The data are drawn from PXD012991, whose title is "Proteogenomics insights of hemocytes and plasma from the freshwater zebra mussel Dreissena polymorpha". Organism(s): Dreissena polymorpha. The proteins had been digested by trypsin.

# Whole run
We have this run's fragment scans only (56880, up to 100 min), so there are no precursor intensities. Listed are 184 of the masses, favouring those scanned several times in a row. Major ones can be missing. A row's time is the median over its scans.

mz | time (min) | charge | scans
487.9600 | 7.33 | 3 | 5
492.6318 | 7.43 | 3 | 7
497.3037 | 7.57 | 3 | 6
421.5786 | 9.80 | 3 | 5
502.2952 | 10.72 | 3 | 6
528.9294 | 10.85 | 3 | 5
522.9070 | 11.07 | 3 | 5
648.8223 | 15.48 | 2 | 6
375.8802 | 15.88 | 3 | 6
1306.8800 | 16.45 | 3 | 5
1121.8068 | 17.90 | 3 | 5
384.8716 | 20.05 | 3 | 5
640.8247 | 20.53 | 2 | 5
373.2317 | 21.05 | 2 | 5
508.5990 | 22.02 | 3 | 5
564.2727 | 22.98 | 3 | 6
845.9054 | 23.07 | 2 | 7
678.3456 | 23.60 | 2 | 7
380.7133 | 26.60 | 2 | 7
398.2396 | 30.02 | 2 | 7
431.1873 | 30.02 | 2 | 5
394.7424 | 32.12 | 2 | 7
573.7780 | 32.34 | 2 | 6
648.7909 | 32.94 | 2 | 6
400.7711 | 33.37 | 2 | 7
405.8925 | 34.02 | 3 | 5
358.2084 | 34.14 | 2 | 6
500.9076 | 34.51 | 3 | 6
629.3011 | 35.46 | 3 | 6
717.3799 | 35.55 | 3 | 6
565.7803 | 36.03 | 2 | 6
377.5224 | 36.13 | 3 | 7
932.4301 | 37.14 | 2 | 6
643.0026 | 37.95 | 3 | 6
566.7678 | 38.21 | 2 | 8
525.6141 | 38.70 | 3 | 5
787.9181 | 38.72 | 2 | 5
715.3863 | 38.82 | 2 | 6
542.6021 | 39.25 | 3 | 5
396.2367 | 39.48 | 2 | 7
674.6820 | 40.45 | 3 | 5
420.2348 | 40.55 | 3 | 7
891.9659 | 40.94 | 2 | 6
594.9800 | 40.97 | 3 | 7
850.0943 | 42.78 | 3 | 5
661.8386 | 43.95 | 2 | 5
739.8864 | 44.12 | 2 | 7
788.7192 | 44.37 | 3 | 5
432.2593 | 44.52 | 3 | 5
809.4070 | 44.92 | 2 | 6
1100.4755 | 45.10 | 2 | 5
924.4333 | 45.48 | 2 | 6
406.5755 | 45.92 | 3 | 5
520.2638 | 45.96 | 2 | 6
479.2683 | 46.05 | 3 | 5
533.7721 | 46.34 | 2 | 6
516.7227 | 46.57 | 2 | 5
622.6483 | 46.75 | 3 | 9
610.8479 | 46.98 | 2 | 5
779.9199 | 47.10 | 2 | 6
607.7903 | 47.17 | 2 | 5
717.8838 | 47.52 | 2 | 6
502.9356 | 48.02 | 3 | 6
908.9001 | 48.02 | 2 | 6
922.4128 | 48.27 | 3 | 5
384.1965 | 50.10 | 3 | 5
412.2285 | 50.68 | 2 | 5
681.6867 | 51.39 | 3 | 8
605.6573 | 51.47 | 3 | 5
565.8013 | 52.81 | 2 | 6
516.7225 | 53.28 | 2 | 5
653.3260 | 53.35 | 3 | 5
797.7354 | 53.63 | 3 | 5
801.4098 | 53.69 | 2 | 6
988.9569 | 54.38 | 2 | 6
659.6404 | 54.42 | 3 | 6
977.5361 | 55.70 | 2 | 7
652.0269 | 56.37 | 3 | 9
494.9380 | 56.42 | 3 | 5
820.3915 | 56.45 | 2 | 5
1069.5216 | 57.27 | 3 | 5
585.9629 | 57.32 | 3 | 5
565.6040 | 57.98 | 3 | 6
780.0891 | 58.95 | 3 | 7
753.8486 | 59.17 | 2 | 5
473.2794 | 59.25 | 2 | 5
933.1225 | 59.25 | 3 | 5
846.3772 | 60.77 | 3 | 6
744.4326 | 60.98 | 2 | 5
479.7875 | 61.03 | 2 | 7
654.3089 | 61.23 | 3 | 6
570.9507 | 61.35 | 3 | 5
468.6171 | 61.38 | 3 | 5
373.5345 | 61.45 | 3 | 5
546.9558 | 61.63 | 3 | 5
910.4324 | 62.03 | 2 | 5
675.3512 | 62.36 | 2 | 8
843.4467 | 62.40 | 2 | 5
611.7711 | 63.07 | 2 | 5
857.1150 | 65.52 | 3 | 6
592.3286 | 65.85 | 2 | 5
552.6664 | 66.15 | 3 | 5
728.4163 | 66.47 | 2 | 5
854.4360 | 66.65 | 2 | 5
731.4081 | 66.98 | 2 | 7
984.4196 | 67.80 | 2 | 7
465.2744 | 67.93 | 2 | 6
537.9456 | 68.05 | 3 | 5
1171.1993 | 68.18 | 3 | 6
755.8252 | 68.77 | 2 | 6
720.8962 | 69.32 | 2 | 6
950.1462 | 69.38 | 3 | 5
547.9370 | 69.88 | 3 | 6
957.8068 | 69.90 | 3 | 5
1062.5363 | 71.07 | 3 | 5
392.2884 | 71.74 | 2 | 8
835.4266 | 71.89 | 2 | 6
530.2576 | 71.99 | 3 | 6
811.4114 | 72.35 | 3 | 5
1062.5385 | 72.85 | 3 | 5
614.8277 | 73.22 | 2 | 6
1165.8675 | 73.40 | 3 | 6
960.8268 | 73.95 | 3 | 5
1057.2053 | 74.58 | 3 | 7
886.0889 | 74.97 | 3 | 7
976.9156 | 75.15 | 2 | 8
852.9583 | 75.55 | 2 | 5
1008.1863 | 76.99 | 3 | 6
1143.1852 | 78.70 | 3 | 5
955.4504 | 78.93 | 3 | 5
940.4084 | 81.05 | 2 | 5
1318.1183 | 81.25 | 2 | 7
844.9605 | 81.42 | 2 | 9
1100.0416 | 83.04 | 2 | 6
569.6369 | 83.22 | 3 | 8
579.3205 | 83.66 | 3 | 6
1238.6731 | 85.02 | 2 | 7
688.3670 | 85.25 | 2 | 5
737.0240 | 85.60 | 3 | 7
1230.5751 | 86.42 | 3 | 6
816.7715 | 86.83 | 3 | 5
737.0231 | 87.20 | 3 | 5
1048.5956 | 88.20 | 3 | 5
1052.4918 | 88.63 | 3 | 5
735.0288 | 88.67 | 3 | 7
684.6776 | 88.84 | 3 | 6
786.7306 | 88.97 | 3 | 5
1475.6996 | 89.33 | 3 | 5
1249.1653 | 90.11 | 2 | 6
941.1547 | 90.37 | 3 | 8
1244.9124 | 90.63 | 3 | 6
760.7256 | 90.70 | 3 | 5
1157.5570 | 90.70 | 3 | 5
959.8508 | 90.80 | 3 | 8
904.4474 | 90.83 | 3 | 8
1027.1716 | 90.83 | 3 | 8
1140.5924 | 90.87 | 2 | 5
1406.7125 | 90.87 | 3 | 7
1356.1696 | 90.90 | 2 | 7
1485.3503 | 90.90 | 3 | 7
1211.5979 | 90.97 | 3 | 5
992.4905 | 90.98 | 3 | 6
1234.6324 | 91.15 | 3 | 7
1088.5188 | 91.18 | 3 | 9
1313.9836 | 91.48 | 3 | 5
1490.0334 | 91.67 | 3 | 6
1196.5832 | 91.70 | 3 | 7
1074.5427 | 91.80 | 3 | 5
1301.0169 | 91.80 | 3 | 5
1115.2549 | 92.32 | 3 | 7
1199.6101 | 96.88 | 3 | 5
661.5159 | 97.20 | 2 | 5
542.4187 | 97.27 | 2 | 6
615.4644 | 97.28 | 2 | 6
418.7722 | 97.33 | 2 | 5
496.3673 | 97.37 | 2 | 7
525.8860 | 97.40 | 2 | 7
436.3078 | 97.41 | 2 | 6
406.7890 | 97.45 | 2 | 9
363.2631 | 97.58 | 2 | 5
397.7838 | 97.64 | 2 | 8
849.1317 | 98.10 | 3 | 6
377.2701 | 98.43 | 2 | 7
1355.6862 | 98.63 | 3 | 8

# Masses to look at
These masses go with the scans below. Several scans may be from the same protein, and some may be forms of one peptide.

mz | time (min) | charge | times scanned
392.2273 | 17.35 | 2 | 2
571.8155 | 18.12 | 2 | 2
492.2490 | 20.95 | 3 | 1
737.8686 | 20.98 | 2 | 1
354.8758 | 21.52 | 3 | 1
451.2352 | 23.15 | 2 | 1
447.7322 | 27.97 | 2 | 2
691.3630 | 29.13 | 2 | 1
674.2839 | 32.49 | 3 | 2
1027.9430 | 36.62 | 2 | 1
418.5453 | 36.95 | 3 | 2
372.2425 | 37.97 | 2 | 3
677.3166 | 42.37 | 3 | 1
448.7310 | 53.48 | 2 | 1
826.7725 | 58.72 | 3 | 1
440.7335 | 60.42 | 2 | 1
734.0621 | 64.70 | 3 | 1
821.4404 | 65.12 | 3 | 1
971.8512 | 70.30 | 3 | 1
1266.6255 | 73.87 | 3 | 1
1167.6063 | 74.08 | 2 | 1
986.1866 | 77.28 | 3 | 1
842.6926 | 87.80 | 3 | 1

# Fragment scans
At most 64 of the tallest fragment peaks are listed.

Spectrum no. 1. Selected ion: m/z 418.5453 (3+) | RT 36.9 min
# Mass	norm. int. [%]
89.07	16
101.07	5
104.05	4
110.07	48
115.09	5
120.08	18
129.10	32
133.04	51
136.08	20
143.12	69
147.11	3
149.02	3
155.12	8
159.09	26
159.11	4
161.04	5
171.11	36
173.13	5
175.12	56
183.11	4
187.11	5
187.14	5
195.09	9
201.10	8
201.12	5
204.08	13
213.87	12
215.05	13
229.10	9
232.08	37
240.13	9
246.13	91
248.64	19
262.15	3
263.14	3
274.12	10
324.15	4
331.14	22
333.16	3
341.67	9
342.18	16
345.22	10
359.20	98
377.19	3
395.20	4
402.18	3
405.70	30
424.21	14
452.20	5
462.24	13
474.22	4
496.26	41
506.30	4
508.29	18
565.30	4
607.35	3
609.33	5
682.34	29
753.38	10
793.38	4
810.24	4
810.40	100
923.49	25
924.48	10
Best candidate: VAC[+57.0215]IGAWHPSR (very high)
Protein: Ribosomal protein L3 (DPMN_024036, A0A9D4LP06)
Marked peaks: [(175.12, "y1"), (262.15, "y2"), (359.20, "y3"), (496.26, "y4"), (248.64, "y4(2+)"), (682.34, "y5"), (341.67, "y5(2+)"), (753.38, "y6"), (377.19, "y6(2+)"), (810.40, "y7"), (405.70, "y7(2+)"), (923.49, "y8"), (462.24, "y8(2+)"), (171.11, "b2"), (331.14, "b3"), (342.18, "y3-NH3"), (333.16, "y5-NH3(2+)"), (793.38, "y7-NH3"), (143.12, "a2"), (204.08, "internal AC[+57.0215]-CO"), (232.08, "internal AC[+57.0215]"), (246.13, "internal C[+57.0215]I-CO"), (274.12, "internal C[+57.0215]I"), (324.15, "internal WH"), (402.18, "internal AC[+57.0215]IG"), (452.20, "internal GAWH"), (110.07, "immonium H"), (133.04, "immonium C(cam)"), (159.09, "immonium W")]

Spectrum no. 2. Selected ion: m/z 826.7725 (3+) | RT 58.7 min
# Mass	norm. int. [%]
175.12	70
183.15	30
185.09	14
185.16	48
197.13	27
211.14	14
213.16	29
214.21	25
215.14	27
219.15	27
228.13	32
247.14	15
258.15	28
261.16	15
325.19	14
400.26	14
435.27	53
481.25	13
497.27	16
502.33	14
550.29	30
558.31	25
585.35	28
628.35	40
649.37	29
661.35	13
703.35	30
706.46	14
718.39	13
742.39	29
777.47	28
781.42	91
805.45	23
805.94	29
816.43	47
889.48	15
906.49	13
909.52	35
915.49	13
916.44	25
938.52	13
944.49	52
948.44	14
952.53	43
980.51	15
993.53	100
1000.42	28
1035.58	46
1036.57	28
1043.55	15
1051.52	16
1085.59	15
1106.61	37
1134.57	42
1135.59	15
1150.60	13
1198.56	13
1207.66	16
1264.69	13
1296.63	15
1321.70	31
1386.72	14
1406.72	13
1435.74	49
Best candidate: KANIM[+15.9949]EIQVNGGTISEKVDFIR (very high)
Protein: Ribosomal protein L3 (DPMN_024036, A0A9D4LP06)
Marked peaks: [(175.12, "y1"), (435.27, "y3"), (550.29, "y4"), (649.37, "y5"), (325.19, "y5(2+)"), (777.47, "y6"), (906.49, "y7"), (993.53, "y8"), (497.27, "y8(2+)"), (1106.61, "y9"), (1207.66, "y10"), (1264.69, "y11"), (1321.70, "y12"), (661.35, "y12(2+)"), (1435.74, "y13"), (718.39, "y13(2+)"), (703.35, "b6"), (816.43, "b7"), (944.49, "b8"), (1043.55, "b9"), (915.49, "b17(2+)"), (889.48, "y7-NH3")]

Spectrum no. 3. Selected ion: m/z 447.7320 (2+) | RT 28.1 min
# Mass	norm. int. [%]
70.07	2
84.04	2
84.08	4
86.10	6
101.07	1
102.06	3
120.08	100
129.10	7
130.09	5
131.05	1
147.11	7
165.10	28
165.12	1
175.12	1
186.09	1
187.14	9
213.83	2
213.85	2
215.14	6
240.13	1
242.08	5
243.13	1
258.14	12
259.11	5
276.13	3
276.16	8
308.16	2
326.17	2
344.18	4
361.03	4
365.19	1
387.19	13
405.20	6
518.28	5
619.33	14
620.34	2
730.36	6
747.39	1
Best candidate: FQTIEEK (very high)
Protein: Ribosomal protein L3 (DPMN_024036, A0A9D4LP06)
Marked peaks: [(147.11, "y1"), (276.16, "y2"), (405.20, "y3"), (518.28, "y4"), (619.33, "y5"), (747.39, "y6"), (276.13, "b2"), (129.10, "y1-H2O"), (130.09, "y1-NH3"), (258.14, "y2-H2O"), (387.19, "y3-H2O"), (730.36, "y6-NH3"), (365.19, "y6-H2O(2+)"), (259.11, "b2-NH3"), (187.14, "internal TI-CO"), (215.14, "internal TI"), (243.13, "internal IE"), (326.17, "internal TIE-H2O"), (344.18, "internal TIE"), (84.04, "immonium E-H2O"), (84.08, "immonium K-NH3"), (86.10, "immonium L/I"), (101.07, "immonium Q"), (102.06, "immonium E"), (120.08, "immonium F")]

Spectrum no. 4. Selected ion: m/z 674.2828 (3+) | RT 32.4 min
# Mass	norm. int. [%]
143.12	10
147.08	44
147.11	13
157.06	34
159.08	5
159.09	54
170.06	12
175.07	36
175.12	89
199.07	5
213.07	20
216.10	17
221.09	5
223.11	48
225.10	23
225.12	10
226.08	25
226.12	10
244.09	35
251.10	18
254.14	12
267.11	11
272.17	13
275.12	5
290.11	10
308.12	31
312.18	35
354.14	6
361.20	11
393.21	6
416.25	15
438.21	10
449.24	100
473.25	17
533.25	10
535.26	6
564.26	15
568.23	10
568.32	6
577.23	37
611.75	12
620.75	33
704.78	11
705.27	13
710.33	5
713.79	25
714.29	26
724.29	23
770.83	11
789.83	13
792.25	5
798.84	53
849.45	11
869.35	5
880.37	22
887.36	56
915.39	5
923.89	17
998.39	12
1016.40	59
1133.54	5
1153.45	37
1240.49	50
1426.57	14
Best candidate: SSSYGLWSHEYC[+57.0215]DHHR (very high)
Protein: Uncharacterized protein (DPMN_096577, A0A9D4R4L2)
Marked peaks: [(175.12, "y1"), (312.18, "y2"), (449.24, "y3"), (225.12, "y3(2+)"), (564.26, "y4"), (724.29, "y5"), (887.36, "y6"), (1016.40, "y7"), (1153.45, "y8"), (577.23, "y8(2+)"), (1240.49, "y9"), (620.75, "y9(2+)"), (1426.57, "y10"), (713.79, "y10(2+)"), (798.84, "y12(2+)"), (880.37, "y13(2+)"), (923.89, "y14(2+)"), (175.07, "b2"), (354.14, "y5-NH3(2+)"), (869.35, "y6-H2O"), (998.39, "y7-H2O"), (568.23, "y8-H2O(2+)"), (611.75, "y9-H2O(2+)"), (704.78, "y10-H2O(2+)"), (705.27, "y10-NH3(2+)"), (789.83, "y12-H2O(2+)"), (157.06, "b2-H2O"), (244.09, "b3-H2O"), (147.08, "a2"), (221.09, "internal YG"), (223.11, "internal SY-CO"), (225.10, "internal SH"), (251.10, "internal SY"), (267.11, "internal HE"), (275.12, "internal HH"), (290.11, "internal SYG-H2O"), (308.12, "internal SYG"), (159.09, "immonium W"), (714.29, "y10(2+) iso1")]

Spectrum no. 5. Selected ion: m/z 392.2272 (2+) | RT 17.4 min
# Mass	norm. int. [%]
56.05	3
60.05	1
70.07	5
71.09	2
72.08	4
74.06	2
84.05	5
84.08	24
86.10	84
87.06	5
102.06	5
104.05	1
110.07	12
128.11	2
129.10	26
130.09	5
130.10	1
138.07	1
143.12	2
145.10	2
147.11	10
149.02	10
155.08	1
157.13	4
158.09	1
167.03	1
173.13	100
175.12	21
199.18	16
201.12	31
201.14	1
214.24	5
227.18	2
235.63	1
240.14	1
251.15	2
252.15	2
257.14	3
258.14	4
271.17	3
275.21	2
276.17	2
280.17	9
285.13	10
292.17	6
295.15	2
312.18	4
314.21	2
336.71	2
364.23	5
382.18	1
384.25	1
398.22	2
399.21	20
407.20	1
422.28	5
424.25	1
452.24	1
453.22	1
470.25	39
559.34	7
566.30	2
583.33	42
Best candidate: SLLASHR (moderate)
Protein: Ribosomal protein L3 (DPMN_024036, A0A9D4LP06), if the peptide is right
Marked peaks: [(175.12, "y1"), (312.18, "y2"), (399.21, "y3"), (470.25, "y4"), (235.63, "y4(2+)"), (583.33, "y5"), (292.17, "y5(2+)"), (201.12, "b2"), (314.21, "b3"), (158.09, "y1-NH3"), (295.15, "y2-NH3"), (382.18, "y3-NH3"), (452.24, "y4-H2O"), (453.22, "y4-NH3"), (566.30, "y5-NH3"), (60.05, "a1"), (173.13, "a2"), (199.18, "internal LL-CO"), (227.18, "internal LL"), (86.10, "immonium L/I"), (110.07, "immonium H")]

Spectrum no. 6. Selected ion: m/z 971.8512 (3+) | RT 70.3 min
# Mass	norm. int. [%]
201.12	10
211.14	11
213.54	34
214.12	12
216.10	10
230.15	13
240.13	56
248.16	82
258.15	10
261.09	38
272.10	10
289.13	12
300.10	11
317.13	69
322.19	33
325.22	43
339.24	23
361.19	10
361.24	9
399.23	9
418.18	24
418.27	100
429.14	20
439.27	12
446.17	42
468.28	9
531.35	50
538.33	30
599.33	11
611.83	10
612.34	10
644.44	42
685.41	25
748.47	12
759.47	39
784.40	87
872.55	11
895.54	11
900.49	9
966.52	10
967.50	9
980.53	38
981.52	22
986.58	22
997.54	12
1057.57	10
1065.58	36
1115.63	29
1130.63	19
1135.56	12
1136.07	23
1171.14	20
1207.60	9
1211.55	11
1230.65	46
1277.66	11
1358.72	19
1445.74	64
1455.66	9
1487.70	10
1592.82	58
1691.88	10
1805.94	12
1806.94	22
Best candidate: ANMEKPIPVKNVFSQDENIDIIGITK (very high)
Protein: Ribosomal protein L3 (DPMN_024036, A0A9D4LP06)
Marked peaks: [(248.16, "y2"), (361.24, "y3"), (418.27, "y4"), (531.35, "y5"), (644.44, "y6"), (759.47, "y7"), (872.55, "y8"), (986.58, "y9"), (1115.63, "y10"), (1230.65, "y11"), (1358.72, "y12"), (1445.74, "y13"), (1592.82, "y14"), (1691.88, "y15"), (1805.94, "y16"), (967.50, "y17(2+)"), (1065.58, "y19(2+)"), (317.13, "b3"), (446.17, "b4"), (784.40, "b7"), (980.53, "b9"), (611.83, "b11(2+)"), (1135.56, "b20(2+)"), (230.15, "y2-H2O"), (201.12, "y4-NH3(2+)"), (300.10, "b3-NH3"), (429.14, "b4-NH3"), (289.13, "a3"), (418.18, "a4"), (211.14, "internal PI"), (214.12, "internal NV"), (216.10, "internal SQ"), (240.13, "internal EK-H2O"), (258.15, "internal EK"), (261.09, "internal ME"), (325.22, "internal PVK"), (339.24, "internal KPI"), (361.19, "internal NVF"), (399.23, "internal DIIG"), (439.27, "internal PVKN"), (468.28, "internal EKPI"), (538.33, "internal PVKNV"), (685.41, "internal PVKNVF"), (1136.07, "b20(2+) iso1"), (1806.94, "y16 iso1")]

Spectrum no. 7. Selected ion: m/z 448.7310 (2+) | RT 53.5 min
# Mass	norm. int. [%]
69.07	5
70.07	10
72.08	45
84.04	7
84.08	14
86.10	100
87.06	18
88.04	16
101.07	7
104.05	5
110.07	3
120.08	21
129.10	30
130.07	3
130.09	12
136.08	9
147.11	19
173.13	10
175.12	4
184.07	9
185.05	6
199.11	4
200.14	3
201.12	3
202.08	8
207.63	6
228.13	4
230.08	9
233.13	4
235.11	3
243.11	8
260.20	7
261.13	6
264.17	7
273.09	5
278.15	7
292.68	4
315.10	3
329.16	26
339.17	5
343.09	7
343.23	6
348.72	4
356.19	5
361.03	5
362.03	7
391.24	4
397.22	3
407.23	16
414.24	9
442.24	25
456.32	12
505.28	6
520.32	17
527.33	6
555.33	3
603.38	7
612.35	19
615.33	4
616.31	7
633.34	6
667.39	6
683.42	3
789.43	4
Best candidate: NDFLM[+15.9949]IK (very high)
Protein: Ribosomal protein L3 (DPMN_024036, A0A9D4LP06)
Marked peaks: [(147.11, "y1"), (260.20, "y2"), (407.23, "y3"), (520.32, "y4"), (667.39, "y5"), (230.08, "b2"), (129.10, "y1-H2O"), (130.09, "y1-NH3"), (343.23, "y3-CH4SO"), (456.32, "y4-CH4SO"), (603.38, "y5-CH4SO"), (87.06, "a1"), (202.08, "a2"), (84.08, "immonium K-NH3"), (86.10, "immonium L/I"), (88.04, "immonium D"), (104.05, "immonium M"), (120.08, "immonium F")]
Likely co-fragmented peptide: GRDLIGVQNLMK, charge 3, m/z 448.59; its peaks: y2 278.15, b3 329.16, y3 391.24, b4 442.24, y4 505.28, b5 555.33, b6 612.35, y5 633.34, y7 789.43

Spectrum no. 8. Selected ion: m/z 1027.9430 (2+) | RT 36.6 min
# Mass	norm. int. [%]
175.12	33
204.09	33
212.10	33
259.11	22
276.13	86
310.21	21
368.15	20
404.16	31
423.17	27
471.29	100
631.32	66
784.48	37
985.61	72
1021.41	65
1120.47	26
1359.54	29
Best candidate: FQM[+15.9949]QQQQVC[+57.0215]DDC[+57.0215]PNIK (high)
Protein: J domain-containing protein (DPMN_184562, A0A9D4DJU5)
Marked peaks: [(471.29, "y4"), (631.32, "y5"), (1021.41, "y8"), (1120.47, "y9"), (276.13, "b2"), (423.17, "b3"), (259.11, "b2-NH3"), (212.10, "internal PN"), (404.16, "internal QM[+15.9949]Q")]

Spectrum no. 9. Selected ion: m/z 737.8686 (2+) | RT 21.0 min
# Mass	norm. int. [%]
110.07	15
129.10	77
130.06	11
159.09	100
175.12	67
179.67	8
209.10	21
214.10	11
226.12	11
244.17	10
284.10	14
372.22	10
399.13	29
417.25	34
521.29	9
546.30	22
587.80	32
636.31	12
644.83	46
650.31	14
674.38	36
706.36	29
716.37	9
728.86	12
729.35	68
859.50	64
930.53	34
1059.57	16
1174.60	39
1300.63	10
Best candidate: WNDEAGKKEIER (very high)
Protein: Ribosomal protein L3 (DPMN_024036, A0A9D4LP06)
Marked peaks: [(175.12, "y1"), (417.25, "y3"), (674.38, "y5"), (859.50, "y7"), (930.53, "y8"), (1059.57, "y9"), (1174.60, "y10"), (587.80, "y10(2+)"), (644.83, "y11(2+)"), (1300.63, "b11"), (521.29, "y9-H2O(2+)"), (636.31, "y11-NH3(2+)"), (284.10, "b2-NH3"), (399.13, "b3-NH3"), (728.86, "p-H2O(2+)"), (729.35, "p-NH3(2+)"), (159.09, "immonium W")]

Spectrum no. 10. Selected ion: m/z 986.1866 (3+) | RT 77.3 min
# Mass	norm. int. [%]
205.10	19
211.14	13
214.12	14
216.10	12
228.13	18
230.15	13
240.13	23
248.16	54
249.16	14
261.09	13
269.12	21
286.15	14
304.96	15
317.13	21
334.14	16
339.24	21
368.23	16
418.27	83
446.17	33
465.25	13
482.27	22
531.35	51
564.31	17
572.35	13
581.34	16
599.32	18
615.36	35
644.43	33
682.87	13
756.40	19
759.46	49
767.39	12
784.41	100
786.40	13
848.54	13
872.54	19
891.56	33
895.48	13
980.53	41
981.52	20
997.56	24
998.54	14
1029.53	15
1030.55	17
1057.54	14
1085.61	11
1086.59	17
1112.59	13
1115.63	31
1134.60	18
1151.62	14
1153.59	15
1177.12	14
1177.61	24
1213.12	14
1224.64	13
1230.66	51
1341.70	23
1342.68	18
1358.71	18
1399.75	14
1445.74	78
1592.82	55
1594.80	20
Best candidate: none found

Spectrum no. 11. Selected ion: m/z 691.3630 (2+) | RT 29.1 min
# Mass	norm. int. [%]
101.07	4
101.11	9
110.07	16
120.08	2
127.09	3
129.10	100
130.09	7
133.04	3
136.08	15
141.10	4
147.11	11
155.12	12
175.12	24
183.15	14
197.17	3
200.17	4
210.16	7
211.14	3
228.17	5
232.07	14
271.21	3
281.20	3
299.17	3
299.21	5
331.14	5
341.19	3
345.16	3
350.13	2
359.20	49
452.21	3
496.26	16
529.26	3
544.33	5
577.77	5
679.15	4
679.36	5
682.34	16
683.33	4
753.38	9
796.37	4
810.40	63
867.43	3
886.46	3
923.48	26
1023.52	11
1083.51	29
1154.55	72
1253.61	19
Compared with scan 1, the neutral mass is about 128.10 Da heavier. Recurring here: that scan's y1, y3, y4, y5, y6, y7 and y8. Moved by the same mass: scan 1's b2 to 299.21 (b3 here).
Best candidate: KVAC[+57.0215]IGAWHPSR (very high)
Protein: Ribosomal protein L3 (DPMN_024036, A0A9D4LP06)
Marked peaks: [(175.12, "y1"), (359.20, "y3"), (496.26, "y4"), (682.34, "y5"), (753.38, "y6"), (810.40, "y7"), (923.48, "y8"), (1083.51, "y9"), (1154.55, "y10"), (577.77, "y10(2+)"), (1253.61, "y11"), (228.17, "b2"), (299.21, "b3"), (886.46, "b8"), (1023.52, "b9"), (210.16, "b2-H2O"), (211.14, "b2-NH3"), (281.20, "b3-H2O"), (101.11, "a1"), (200.17, "a2"), (271.21, "a3"), (232.07, "internal AC[+57.0215]"), (331.14, "internal VAC[+57.0215]"), (345.16, "internal AC[+57.0215]I"), (452.21, "internal GAWH"), (110.07, "immonium H"), (133.04, "immonium C(cam)")]

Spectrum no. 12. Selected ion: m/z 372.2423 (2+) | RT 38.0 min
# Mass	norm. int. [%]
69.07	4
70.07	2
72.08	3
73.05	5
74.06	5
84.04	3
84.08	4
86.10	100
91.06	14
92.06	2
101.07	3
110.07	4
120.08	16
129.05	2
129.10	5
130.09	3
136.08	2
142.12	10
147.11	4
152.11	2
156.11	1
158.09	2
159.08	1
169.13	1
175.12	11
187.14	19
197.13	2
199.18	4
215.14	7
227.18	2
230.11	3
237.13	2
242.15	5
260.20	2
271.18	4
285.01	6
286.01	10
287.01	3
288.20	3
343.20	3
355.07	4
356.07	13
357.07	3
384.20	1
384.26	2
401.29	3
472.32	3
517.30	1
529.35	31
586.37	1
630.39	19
Best candidate: ITGALLR (very high)
Protein: Uncharacterized protein (DPMN_096577, A0A9D4R4L2)
Marked peaks: [(175.12, "y1"), (288.20, "y2"), (401.29, "y3"), (472.32, "y4"), (529.35, "y5"), (630.39, "y6"), (215.14, "b2"), (343.20, "b4"), (158.09, "y1-NH3"), (271.18, "y2-NH3"), (384.26, "y3-NH3"), (197.13, "b2-H2O"), (187.14, "a2"), (159.08, "internal TG"), (199.18, "internal LL-CO"), (227.18, "internal LL"), (230.11, "internal TGA"), (242.15, "internal GAL"), (74.06, "immonium T"), (86.10, "immonium L/I")]

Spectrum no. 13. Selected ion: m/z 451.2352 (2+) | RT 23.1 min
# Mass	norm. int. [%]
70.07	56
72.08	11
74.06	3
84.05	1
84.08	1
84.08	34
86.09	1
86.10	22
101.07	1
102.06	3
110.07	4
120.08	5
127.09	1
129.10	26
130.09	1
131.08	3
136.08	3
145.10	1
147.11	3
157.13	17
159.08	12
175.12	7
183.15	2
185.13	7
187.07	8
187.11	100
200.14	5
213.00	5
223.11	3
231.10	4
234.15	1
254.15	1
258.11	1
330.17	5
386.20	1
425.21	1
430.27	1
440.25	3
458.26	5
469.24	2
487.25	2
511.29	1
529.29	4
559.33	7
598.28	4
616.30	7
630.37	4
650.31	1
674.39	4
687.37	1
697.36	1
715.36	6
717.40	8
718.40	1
Best candidate: DAAKTEVPA (very high)
Protein: Ribosomal protein L3 (DPMN_024036, A0A9D4LP06)
Marked peaks: [(187.11, "y2"), (187.07, "b2"), (258.11, "b3"), (386.20, "b4"), (487.25, "b5"), (616.30, "b6"), (715.36, "b7"), (469.24, "b5-H2O"), (598.28, "b6-H2O"), (159.08, "a2"), (200.14, "internal AK"), (231.10, "internal TE"), (458.26, "internal KTEV"), (70.07, "immonium P"), (72.08, "immonium V"), (74.06, "immonium T"), (84.05, "immonium E-H2O"), (84.08, "immonium K-NH3"), (102.06, "immonium E")]

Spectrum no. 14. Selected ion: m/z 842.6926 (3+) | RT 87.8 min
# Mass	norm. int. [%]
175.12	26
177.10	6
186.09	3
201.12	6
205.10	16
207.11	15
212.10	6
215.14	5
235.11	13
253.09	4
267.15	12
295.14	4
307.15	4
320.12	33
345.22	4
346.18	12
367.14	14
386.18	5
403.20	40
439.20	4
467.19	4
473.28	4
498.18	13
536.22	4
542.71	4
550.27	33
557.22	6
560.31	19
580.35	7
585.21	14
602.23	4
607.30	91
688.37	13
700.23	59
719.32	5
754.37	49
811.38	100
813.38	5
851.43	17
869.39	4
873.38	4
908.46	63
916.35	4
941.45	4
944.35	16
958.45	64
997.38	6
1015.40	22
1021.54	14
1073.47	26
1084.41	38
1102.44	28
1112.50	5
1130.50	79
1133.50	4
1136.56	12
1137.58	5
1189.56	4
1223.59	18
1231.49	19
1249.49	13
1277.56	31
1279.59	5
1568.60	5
Best candidate: SDMGGHDPFASFFGDFGFGFGGGGR (very high)
Protein: J domain-containing protein (DPMN_184562, A0A9D4DJU5)
Marked peaks: [(175.12, "y1"), (346.18, "y4"), (403.20, "y5"), (550.27, "y6"), (607.30, "y7"), (754.37, "y8"), (811.38, "y9"), (958.45, "y10"), (1073.47, "y11"), (1130.50, "y12"), (1277.56, "y13"), (585.21, "b6"), (700.23, "b7"), (944.35, "b9"), (1015.40, "b10"), (1102.44, "b11"), (1249.49, "b12"), (1568.60, "b15"), (386.18, "y5-NH3"), (1112.50, "y12-H2O"), (997.38, "b10-H2O"), (1084.41, "b11-H2O"), (542.71, "b11-H2O(2+)"), (1231.49, "b12-H2O"), (557.22, "a6"), (177.10, "internal FG-CO"), (205.10, "internal FG"), (207.11, "internal SF-CO"), (235.11, "internal SF"), (253.09, "internal HD"), (320.12, "internal FGD"), (367.14, "internal GGHD"), (439.20, "internal SFFG"), (467.19, "internal FFGD")]

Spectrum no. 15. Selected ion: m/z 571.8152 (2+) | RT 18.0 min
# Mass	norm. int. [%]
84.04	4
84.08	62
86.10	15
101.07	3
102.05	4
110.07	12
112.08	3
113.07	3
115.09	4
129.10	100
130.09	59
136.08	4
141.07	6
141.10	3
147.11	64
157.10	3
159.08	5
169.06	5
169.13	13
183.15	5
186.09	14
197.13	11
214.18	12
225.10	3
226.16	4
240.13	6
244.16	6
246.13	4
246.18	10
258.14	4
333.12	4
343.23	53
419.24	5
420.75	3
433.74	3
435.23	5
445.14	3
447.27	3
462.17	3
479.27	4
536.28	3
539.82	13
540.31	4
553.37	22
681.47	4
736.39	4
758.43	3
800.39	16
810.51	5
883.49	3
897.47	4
Best candidate: ANM[+15.9949]EKPIPVK (very high)
Protein: Ribosomal protein L3 (DPMN_024036, A0A9D4LP06)
Marked peaks: [(147.11, "y1"), (246.18, "y2"), (343.23, "y3"), (553.37, "y5"), (681.47, "y6"), (810.51, "y7"), (479.27, "y8(2+)"), (186.09, "b2"), (333.12, "b3"), (462.17, "b4"), (800.39, "b7"), (129.10, "y1-H2O"), (130.09, "y1-NH3"), (447.27, "y8-CH4SO(2+)"), (169.06, "b2-NH3"), (445.14, "b4-NH3"), (539.82, "p-CH4SO(2+)"), (169.13, "internal PV-CO"), (197.13, "internal PV"), (226.16, "internal KP"), (240.13, "internal EK-H2O"), (258.14, "internal EK"), (84.04, "immonium E-H2O"), (84.08, "immonium K-NH3"), (86.10, "immonium L/I"), (102.05, "immonium E")]

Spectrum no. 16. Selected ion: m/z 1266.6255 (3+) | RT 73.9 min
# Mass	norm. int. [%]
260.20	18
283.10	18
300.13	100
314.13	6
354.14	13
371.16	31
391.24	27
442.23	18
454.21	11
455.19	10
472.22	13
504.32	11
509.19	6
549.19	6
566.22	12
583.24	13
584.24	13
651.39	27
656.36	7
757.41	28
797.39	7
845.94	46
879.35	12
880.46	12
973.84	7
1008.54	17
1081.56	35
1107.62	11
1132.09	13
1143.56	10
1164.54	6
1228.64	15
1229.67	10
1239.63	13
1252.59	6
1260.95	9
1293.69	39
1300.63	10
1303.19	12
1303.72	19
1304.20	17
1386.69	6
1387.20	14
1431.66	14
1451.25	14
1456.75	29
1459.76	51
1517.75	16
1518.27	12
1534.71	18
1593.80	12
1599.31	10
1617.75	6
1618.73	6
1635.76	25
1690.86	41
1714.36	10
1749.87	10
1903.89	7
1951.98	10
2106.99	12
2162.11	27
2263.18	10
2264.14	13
Best candidate: NNAATEYDPTDKTITPLGGFPHYGEVKNDFLMIK as its M+1 isotope (very high)
Protein: Ribosomal protein L3 (DPMN_024036, A0A9D4LP06)
Marked peaks: [(260.20, "y2"), (391.24, "y3"), (504.32, "y4"), (651.39, "y5"), (880.46, "y7"), (1008.54, "y8"), (1107.62, "y9"), (1293.69, "y11"), (1456.75, "y12"), (1593.80, "y13"), (797.39, "y13(2+)"), (1690.86, "y14"), (845.94, "y14(2+)"), (1951.98, "y17"), (2162.11, "y19"), (1081.56, "y19(2+)"), (2263.18, "y20"), (1132.09, "y20(2+)"), (1303.19, "y23(2+)"), (1459.76, "y26(2+)"), (300.13, "b3"), (371.16, "b4"), (472.22, "b5"), (879.35, "b8"), (1534.71, "b14"), (1635.76, "b15"), (2106.99, "b20"), (1252.59, "b23(2+)"), (1451.25, "y26-NH3(2+)"), (283.10, "b3-NH3"), (354.14, "b4-NH3"), (454.21, "b5-H2O"), (455.19, "b5-NH3"), (583.24, "b6-H2O"), (584.24, "b6-NH3"), (1617.75, "b15-H2O"), (1618.73, "b15-NH3"), (314.13, "internal DPT"), (442.23, "internal PTDK"), (509.19, "internal TEYD"), (656.36, "internal PTDKTI")]

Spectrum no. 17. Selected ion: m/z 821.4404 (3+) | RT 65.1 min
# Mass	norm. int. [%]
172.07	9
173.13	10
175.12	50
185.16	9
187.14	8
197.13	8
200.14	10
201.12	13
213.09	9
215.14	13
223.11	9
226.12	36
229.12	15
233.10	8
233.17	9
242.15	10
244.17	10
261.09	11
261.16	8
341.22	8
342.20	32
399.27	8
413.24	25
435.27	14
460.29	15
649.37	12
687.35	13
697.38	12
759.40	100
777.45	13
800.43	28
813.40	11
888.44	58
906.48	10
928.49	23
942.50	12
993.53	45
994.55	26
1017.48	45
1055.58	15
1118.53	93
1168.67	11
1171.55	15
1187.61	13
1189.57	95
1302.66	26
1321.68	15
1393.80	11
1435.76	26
Compared with scan 2, the neutral mass is about 16.00 Da lighter. The peaks in common include that scan's y1, y3, y5, y6, y8 and y13. Moved by the same mass: scan 2's b6 to 687.35, b7 to 800.43, b8 to 928.49.
Best candidate: KANIMEIQVNGGTISEKVDFIR (high)
Protein: Ribosomal protein L3 (DPMN_024036, A0A9D4LP06)
Marked peaks: [(175.12, "y1"), (435.27, "y3"), (649.37, "y5"), (777.45, "y6"), (993.53, "y8"), (1435.76, "y13"), (200.14, "b2"), (687.35, "b6"), (800.43, "b7"), (928.49, "b8"), (759.40, "y14-NH3(2+)")]

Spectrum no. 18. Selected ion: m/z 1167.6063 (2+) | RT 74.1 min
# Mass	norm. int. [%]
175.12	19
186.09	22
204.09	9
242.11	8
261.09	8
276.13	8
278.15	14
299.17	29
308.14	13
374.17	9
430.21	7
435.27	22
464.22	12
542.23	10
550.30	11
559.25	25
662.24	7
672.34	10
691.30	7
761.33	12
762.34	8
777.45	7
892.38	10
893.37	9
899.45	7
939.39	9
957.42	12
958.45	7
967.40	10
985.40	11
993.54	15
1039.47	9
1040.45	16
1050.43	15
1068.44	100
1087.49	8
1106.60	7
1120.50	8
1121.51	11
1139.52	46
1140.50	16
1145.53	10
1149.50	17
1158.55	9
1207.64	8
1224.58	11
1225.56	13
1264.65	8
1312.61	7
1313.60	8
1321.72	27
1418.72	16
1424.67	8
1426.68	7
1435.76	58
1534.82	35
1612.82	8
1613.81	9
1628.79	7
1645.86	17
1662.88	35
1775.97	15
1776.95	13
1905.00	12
Against scan 17, this peptide measures about 128.10 Da lighter. Shared peaks include scan 17's y1, y3, y6, y8 and y13. Shifted by that mass: scan 17's b6 to 559.25 (b5 here), b7 to 672.34 (b6 here).
Best candidate: ANIMEIQVNGGTISEKVDFIR (very high)
Protein: Ribosomal protein L3 (DPMN_024036, A0A9D4LP06)
Marked peaks: [(175.12, "y1"), (435.27, "y3"), (550.30, "y4"), (777.45, "y6"), (993.54, "y8"), (1106.60, "y9"), (1321.72, "y12"), (1435.76, "y13"), (1534.82, "y14"), (1662.88, "y15"), (1775.97, "y16"), (1905.00, "y17"), (186.09, "b2"), (299.17, "b3"), (430.21, "b4"), (559.25, "b5"), (672.34, "b6"), (899.45, "b8"), (1418.72, "y13-NH3"), (1645.86, "y15-NH3"), (542.23, "b5-NH3")]

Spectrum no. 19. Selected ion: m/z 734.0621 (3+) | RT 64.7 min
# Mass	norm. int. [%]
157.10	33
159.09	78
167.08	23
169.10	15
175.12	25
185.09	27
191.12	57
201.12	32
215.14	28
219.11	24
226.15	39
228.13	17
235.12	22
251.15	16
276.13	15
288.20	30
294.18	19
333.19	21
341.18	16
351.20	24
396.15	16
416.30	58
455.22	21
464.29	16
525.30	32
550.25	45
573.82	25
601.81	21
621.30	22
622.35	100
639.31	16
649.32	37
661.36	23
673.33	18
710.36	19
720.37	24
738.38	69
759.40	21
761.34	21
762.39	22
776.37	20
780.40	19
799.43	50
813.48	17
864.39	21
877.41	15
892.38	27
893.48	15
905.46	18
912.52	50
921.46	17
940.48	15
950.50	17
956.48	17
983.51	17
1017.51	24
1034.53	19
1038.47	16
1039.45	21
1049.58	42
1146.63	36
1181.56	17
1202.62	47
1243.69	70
Best candidate: AFPKDNPSVPPHLTAYLGFK as its M+1 isotope (very high)
Protein: Ribosomal protein L3 (DPMN_024036, A0A9D4LP06)
Marked peaks: [(294.18, "y2"), (351.20, "y3"), (464.29, "y4"), (799.43, "y7"), (912.52, "y8"), (1049.58, "y9"), (525.30, "y9(2+)"), (1146.63, "y10"), (573.82, "y10(2+)"), (1243.69, "y11"), (622.35, "y11(2+)"), (219.11, "b2"), (673.33, "b6"), (956.48, "b9"), (341.18, "y6-NH3(2+)"), (191.12, "a2"), (455.22, "internal PKDN"), (639.31, "internal PKDNPS")]

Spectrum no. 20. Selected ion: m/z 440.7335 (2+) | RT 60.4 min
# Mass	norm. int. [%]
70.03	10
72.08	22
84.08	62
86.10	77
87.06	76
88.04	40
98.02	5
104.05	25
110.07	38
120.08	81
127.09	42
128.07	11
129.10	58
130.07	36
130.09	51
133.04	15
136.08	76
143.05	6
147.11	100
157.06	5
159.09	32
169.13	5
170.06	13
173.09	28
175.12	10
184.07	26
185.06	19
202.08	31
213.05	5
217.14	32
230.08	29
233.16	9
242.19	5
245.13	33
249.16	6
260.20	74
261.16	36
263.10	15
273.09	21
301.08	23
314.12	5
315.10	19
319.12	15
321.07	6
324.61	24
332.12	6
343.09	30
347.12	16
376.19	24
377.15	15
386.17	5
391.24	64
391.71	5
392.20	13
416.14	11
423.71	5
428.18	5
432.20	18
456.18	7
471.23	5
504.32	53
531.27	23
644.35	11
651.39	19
Compared with scan 7, this peptide measures about 16.00 Da lighter. Recurring here: that scan's b2, y1 and y2. Shifted by that mass: that scan's y3 to 391.24, y4 to 504.32, y5 to 651.39.
Best candidate: NDFLMIK (very high)
Protein: Ribosomal protein L3 (DPMN_024036, A0A9D4LP06)
Marked peaks: [(147.11, "y1"), (260.20, "y2"), (391.24, "y3"), (504.32, "y4"), (651.39, "y5"), (230.08, "b2"), (377.15, "b3"), (129.10, "y1-H2O"), (130.09, "y1-NH3"), (242.19, "y2-H2O"), (213.05, "b2-NH3"), (87.06, "a1"), (202.08, "a2"), (217.14, "internal LM-CO"), (233.16, "internal FL-CO"), (245.13, "internal LM"), (261.16, "internal FL"), (263.10, "internal DF"), (376.19, "internal DFL"), (392.20, "internal FLM"), (84.08, "immonium K-NH3"), (86.10, "immonium L/I"), (88.04, "immonium D"), (104.05, "immonium M"), (120.08, "immonium F")]

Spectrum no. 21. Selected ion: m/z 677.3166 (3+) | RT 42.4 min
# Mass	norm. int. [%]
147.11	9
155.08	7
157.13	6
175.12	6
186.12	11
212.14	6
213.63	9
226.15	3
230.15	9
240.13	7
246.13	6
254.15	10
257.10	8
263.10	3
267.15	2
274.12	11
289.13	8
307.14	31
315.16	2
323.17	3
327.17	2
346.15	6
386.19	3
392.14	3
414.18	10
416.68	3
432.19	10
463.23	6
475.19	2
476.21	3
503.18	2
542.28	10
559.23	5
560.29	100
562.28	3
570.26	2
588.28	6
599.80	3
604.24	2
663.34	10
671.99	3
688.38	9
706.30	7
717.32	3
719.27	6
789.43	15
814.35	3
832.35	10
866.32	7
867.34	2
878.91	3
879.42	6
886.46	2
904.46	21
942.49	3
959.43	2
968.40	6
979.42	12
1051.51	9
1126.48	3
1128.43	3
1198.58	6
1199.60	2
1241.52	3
Best candidate: LC[+57.0215]GKEEDFFDTKPGVC[+57.0215]K (moderate)
Marked peaks: [(147.11, "y1"), (307.14, "y2"), (463.23, "y4"), (560.29, "y5"), (688.38, "y6"), (789.43, "y7"), (904.46, "y8"), (1051.51, "y9"), (1198.58, "y10"), (599.80, "y10(2+)"), (878.91, "y15(2+)"), (274.12, "b2"), (588.28, "b5"), (717.32, "b6"), (832.35, "b7"), (416.68, "b7(2+)"), (979.42, "b8"), (1126.48, "b9"), (1241.52, "b10"), (289.13, "y2-H2O"), (570.26, "b5-H2O"), (814.35, "b7-H2O"), (246.13, "a2"), (155.08, "internal PG"), (186.12, "internal GK"), (212.14, "internal TK-H2O"), (226.15, "internal KP"), (230.15, "internal TK"), (254.15, "internal PGV"), (263.10, "internal DF"), (315.16, "internal GKE"), (346.15, "internal C[+57.0215]GK"), (392.14, "internal EDF"), (414.18, "internal PGVC[+57.0215]"), (475.19, "internal C[+57.0215]GKE"), (879.42, "y15(2+) iso1")]

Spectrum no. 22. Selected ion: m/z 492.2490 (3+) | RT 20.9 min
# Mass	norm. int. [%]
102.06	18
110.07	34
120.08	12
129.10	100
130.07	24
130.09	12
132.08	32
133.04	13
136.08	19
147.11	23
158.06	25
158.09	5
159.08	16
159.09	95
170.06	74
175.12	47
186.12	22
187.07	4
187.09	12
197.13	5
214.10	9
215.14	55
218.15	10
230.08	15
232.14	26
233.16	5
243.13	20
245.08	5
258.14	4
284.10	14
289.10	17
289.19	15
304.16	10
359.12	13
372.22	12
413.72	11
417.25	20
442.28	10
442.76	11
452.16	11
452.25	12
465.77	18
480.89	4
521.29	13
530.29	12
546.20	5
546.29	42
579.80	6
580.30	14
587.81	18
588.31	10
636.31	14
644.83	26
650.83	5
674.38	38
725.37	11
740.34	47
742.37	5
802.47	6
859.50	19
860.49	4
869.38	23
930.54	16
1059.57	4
Same neutral mass as scan 9, in a different charge state and at about the same time. Shared peaks include that scan's y1, y3, y5, y7, y8, y9, y10(2+) and y11(2+).
Best candidate: WNDEAGKKEIER (very high)
Protein: Ribosomal protein L3 (DPMN_024036, A0A9D4LP06)
Marked peaks: [(175.12, "y1"), (304.16, "y2"), (417.25, "y3"), (546.29, "y4"), (674.38, "y5"), (802.47, "y6"), (859.50, "y7"), (930.54, "y8"), (465.77, "y8(2+)"), (1059.57, "y9"), (530.29, "y9(2+)"), (587.81, "y10(2+)"), (644.83, "y11(2+)"), (158.09, "y1-NH3"), (521.29, "y9-H2O(2+)"), (636.31, "y11-NH3(2+)"), (284.10, "b2-NH3"), (359.12, "internal NDE"), (102.06, "immonium E"), (159.09, "immonium W")]

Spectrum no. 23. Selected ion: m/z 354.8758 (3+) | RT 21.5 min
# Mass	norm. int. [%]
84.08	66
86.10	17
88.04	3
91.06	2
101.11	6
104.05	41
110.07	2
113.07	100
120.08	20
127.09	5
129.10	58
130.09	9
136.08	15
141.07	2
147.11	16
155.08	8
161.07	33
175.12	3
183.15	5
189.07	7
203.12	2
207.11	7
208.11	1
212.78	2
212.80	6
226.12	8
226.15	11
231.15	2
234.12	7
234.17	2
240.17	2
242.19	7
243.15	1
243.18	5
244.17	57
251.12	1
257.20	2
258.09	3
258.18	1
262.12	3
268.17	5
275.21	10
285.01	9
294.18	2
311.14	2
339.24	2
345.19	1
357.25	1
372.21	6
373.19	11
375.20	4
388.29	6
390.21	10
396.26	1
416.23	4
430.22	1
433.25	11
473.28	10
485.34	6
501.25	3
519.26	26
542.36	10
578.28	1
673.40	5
Best candidate: KNFMGPLKK (very high)
Protein: Ribosomal protein L3 (DPMN_024036, A0A9D4LP06)
Marked peaks: [(147.11, "y1"), (275.21, "y2"), (388.29, "y3"), (485.34, "y4"), (243.18, "y4(2+)"), (542.36, "y5"), (673.40, "y6"), (390.21, "b3"), (578.28, "b5"), (129.10, "y1-H2O"), (130.09, "y1-NH3"), (257.20, "y2-H2O"), (258.18, "y2-NH3"), (226.12, "b2-NH3"), (113.07, "b2-H2O(2+)"), (372.21, "b3-H2O"), (373.19, "b3-NH3"), (101.11, "a1"), (127.09, "internal GP-CO"), (155.08, "internal GP"), (161.07, "internal MG-CO"), (189.07, "internal MG"), (234.12, "internal NF-CO"), (242.19, "internal LK"), (262.12, "internal NF"), (268.17, "internal GPL"), (339.24, "internal PLK"), (396.26, "internal GPLK"), (84.08, "immonium K-NH3"), (86.10, "immonium L/I"), (104.05, "immonium M"), (120.08, "immonium F")]

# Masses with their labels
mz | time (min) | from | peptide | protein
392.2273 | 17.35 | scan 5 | SLLASHR (uncertain) | Ribosomal protein L3 (A0A9D4LP06), if the peptide is right
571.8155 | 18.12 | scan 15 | ANM[+15.9949]EKPIPVK | Ribosomal protein L3 (A0A9D4LP06)
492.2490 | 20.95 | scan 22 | WNDEAGKKEIER | Ribosomal protein L3 (A0A9D4LP06)
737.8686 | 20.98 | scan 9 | WNDEAGKKEIER | Ribosomal protein L3 (A0A9D4LP06)
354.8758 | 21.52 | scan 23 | KNFMGPLKK | Ribosomal protein L3 (A0A9D4LP06)
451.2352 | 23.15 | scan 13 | DAAKTEVPA | Ribosomal protein L3 (A0A9D4LP06)
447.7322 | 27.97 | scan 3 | FQTIEEK | Ribosomal protein L3 (A0A9D4LP06)
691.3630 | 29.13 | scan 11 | KVAC[+57.0215]IGAWHPSR | Ribosomal protein L3 (A0A9D4LP06)
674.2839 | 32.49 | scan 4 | SSSYGLWSHEYC[+57.0215]DHHR | Uncharacterized protein (A0A9D4R4L2)
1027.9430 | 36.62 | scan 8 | FQM[+15.9949]QQQQVC[+57.0215]DDC[+57.0215]PNIK | J domain-containing protein (A0A9D4DJU5)
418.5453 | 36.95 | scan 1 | VAC[+57.0215]IGAWHPSR | Ribosomal protein L3 (A0A9D4LP06)
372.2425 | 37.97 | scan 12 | ITGALLR | Uncharacterized protein (A0A9D4R4L2)
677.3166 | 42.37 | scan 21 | LC[+57.0215]GKEEDFFDTKPGVC[+57.0215]K (uncertain) | -
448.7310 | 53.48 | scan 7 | NDFLM[+15.9949]IK | Ribosomal protein L3 (A0A9D4LP06)
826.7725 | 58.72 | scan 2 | KANIM[+15.9949]EIQVNGGTISEKVDFIR | Ribosomal protein L3 (A0A9D4LP06)
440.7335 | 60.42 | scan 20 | NDFLMIK | Ribosomal protein L3 (A0A9D4LP06)
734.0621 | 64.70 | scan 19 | AFPKDNPSVPPHLTAYLGFK as its M+1 isotope | Ribosomal protein L3 (A0A9D4LP06)
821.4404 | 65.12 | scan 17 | KANIMEIQVNGGTISEKVDFIR | Ribosomal protein L3 (A0A9D4LP06)
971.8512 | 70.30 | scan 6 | ANMEKPIPVKNVFSQDENIDIIGITK | Ribosomal protein L3 (A0A9D4LP06)
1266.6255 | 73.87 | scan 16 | NNAATEYDPTDKTITPLGGFPHYGEVKNDFLMIK as its M+1 isotope | Ribosomal protein L3 (A0A9D4LP06)
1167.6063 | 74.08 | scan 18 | ANIMEIQVNGGTISEKVDFIR | Ribosomal protein L3 (A0A9D4LP06)
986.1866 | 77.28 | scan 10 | unassigned | -
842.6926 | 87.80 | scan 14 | SDMGGHDPFASFFGDFGFGFGGGGR | J domain-containing protein (A0A9D4DJU5)

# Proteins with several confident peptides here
- Scans 1, 2, 3, 6, 7, 9, 11, 13, 15, 16, 17, 18, 19, 20, 22 and 23: 13 peptides of Ribosomal protein L3 (DPMN_024036, A0A9D4LP06). These scans cover residues 31-50, 137-148, 177-224, 250-261, 301-334 and 379-403 of its 403 residues. Scan 5 may belong here too.
- Scans 4 and 12: 2 peptides of Uncharacterized protein (DPMN_096577, A0A9D4R4L2). These scans cover residues 41-56 and 62-68 of its 171 residues.
- Scans 8 and 14: 2 peptides of J domain-containing protein (DPMN_184562, A0A9D4DJU5). These scans cover residues 98-122 and 185-200 of its 411 residues.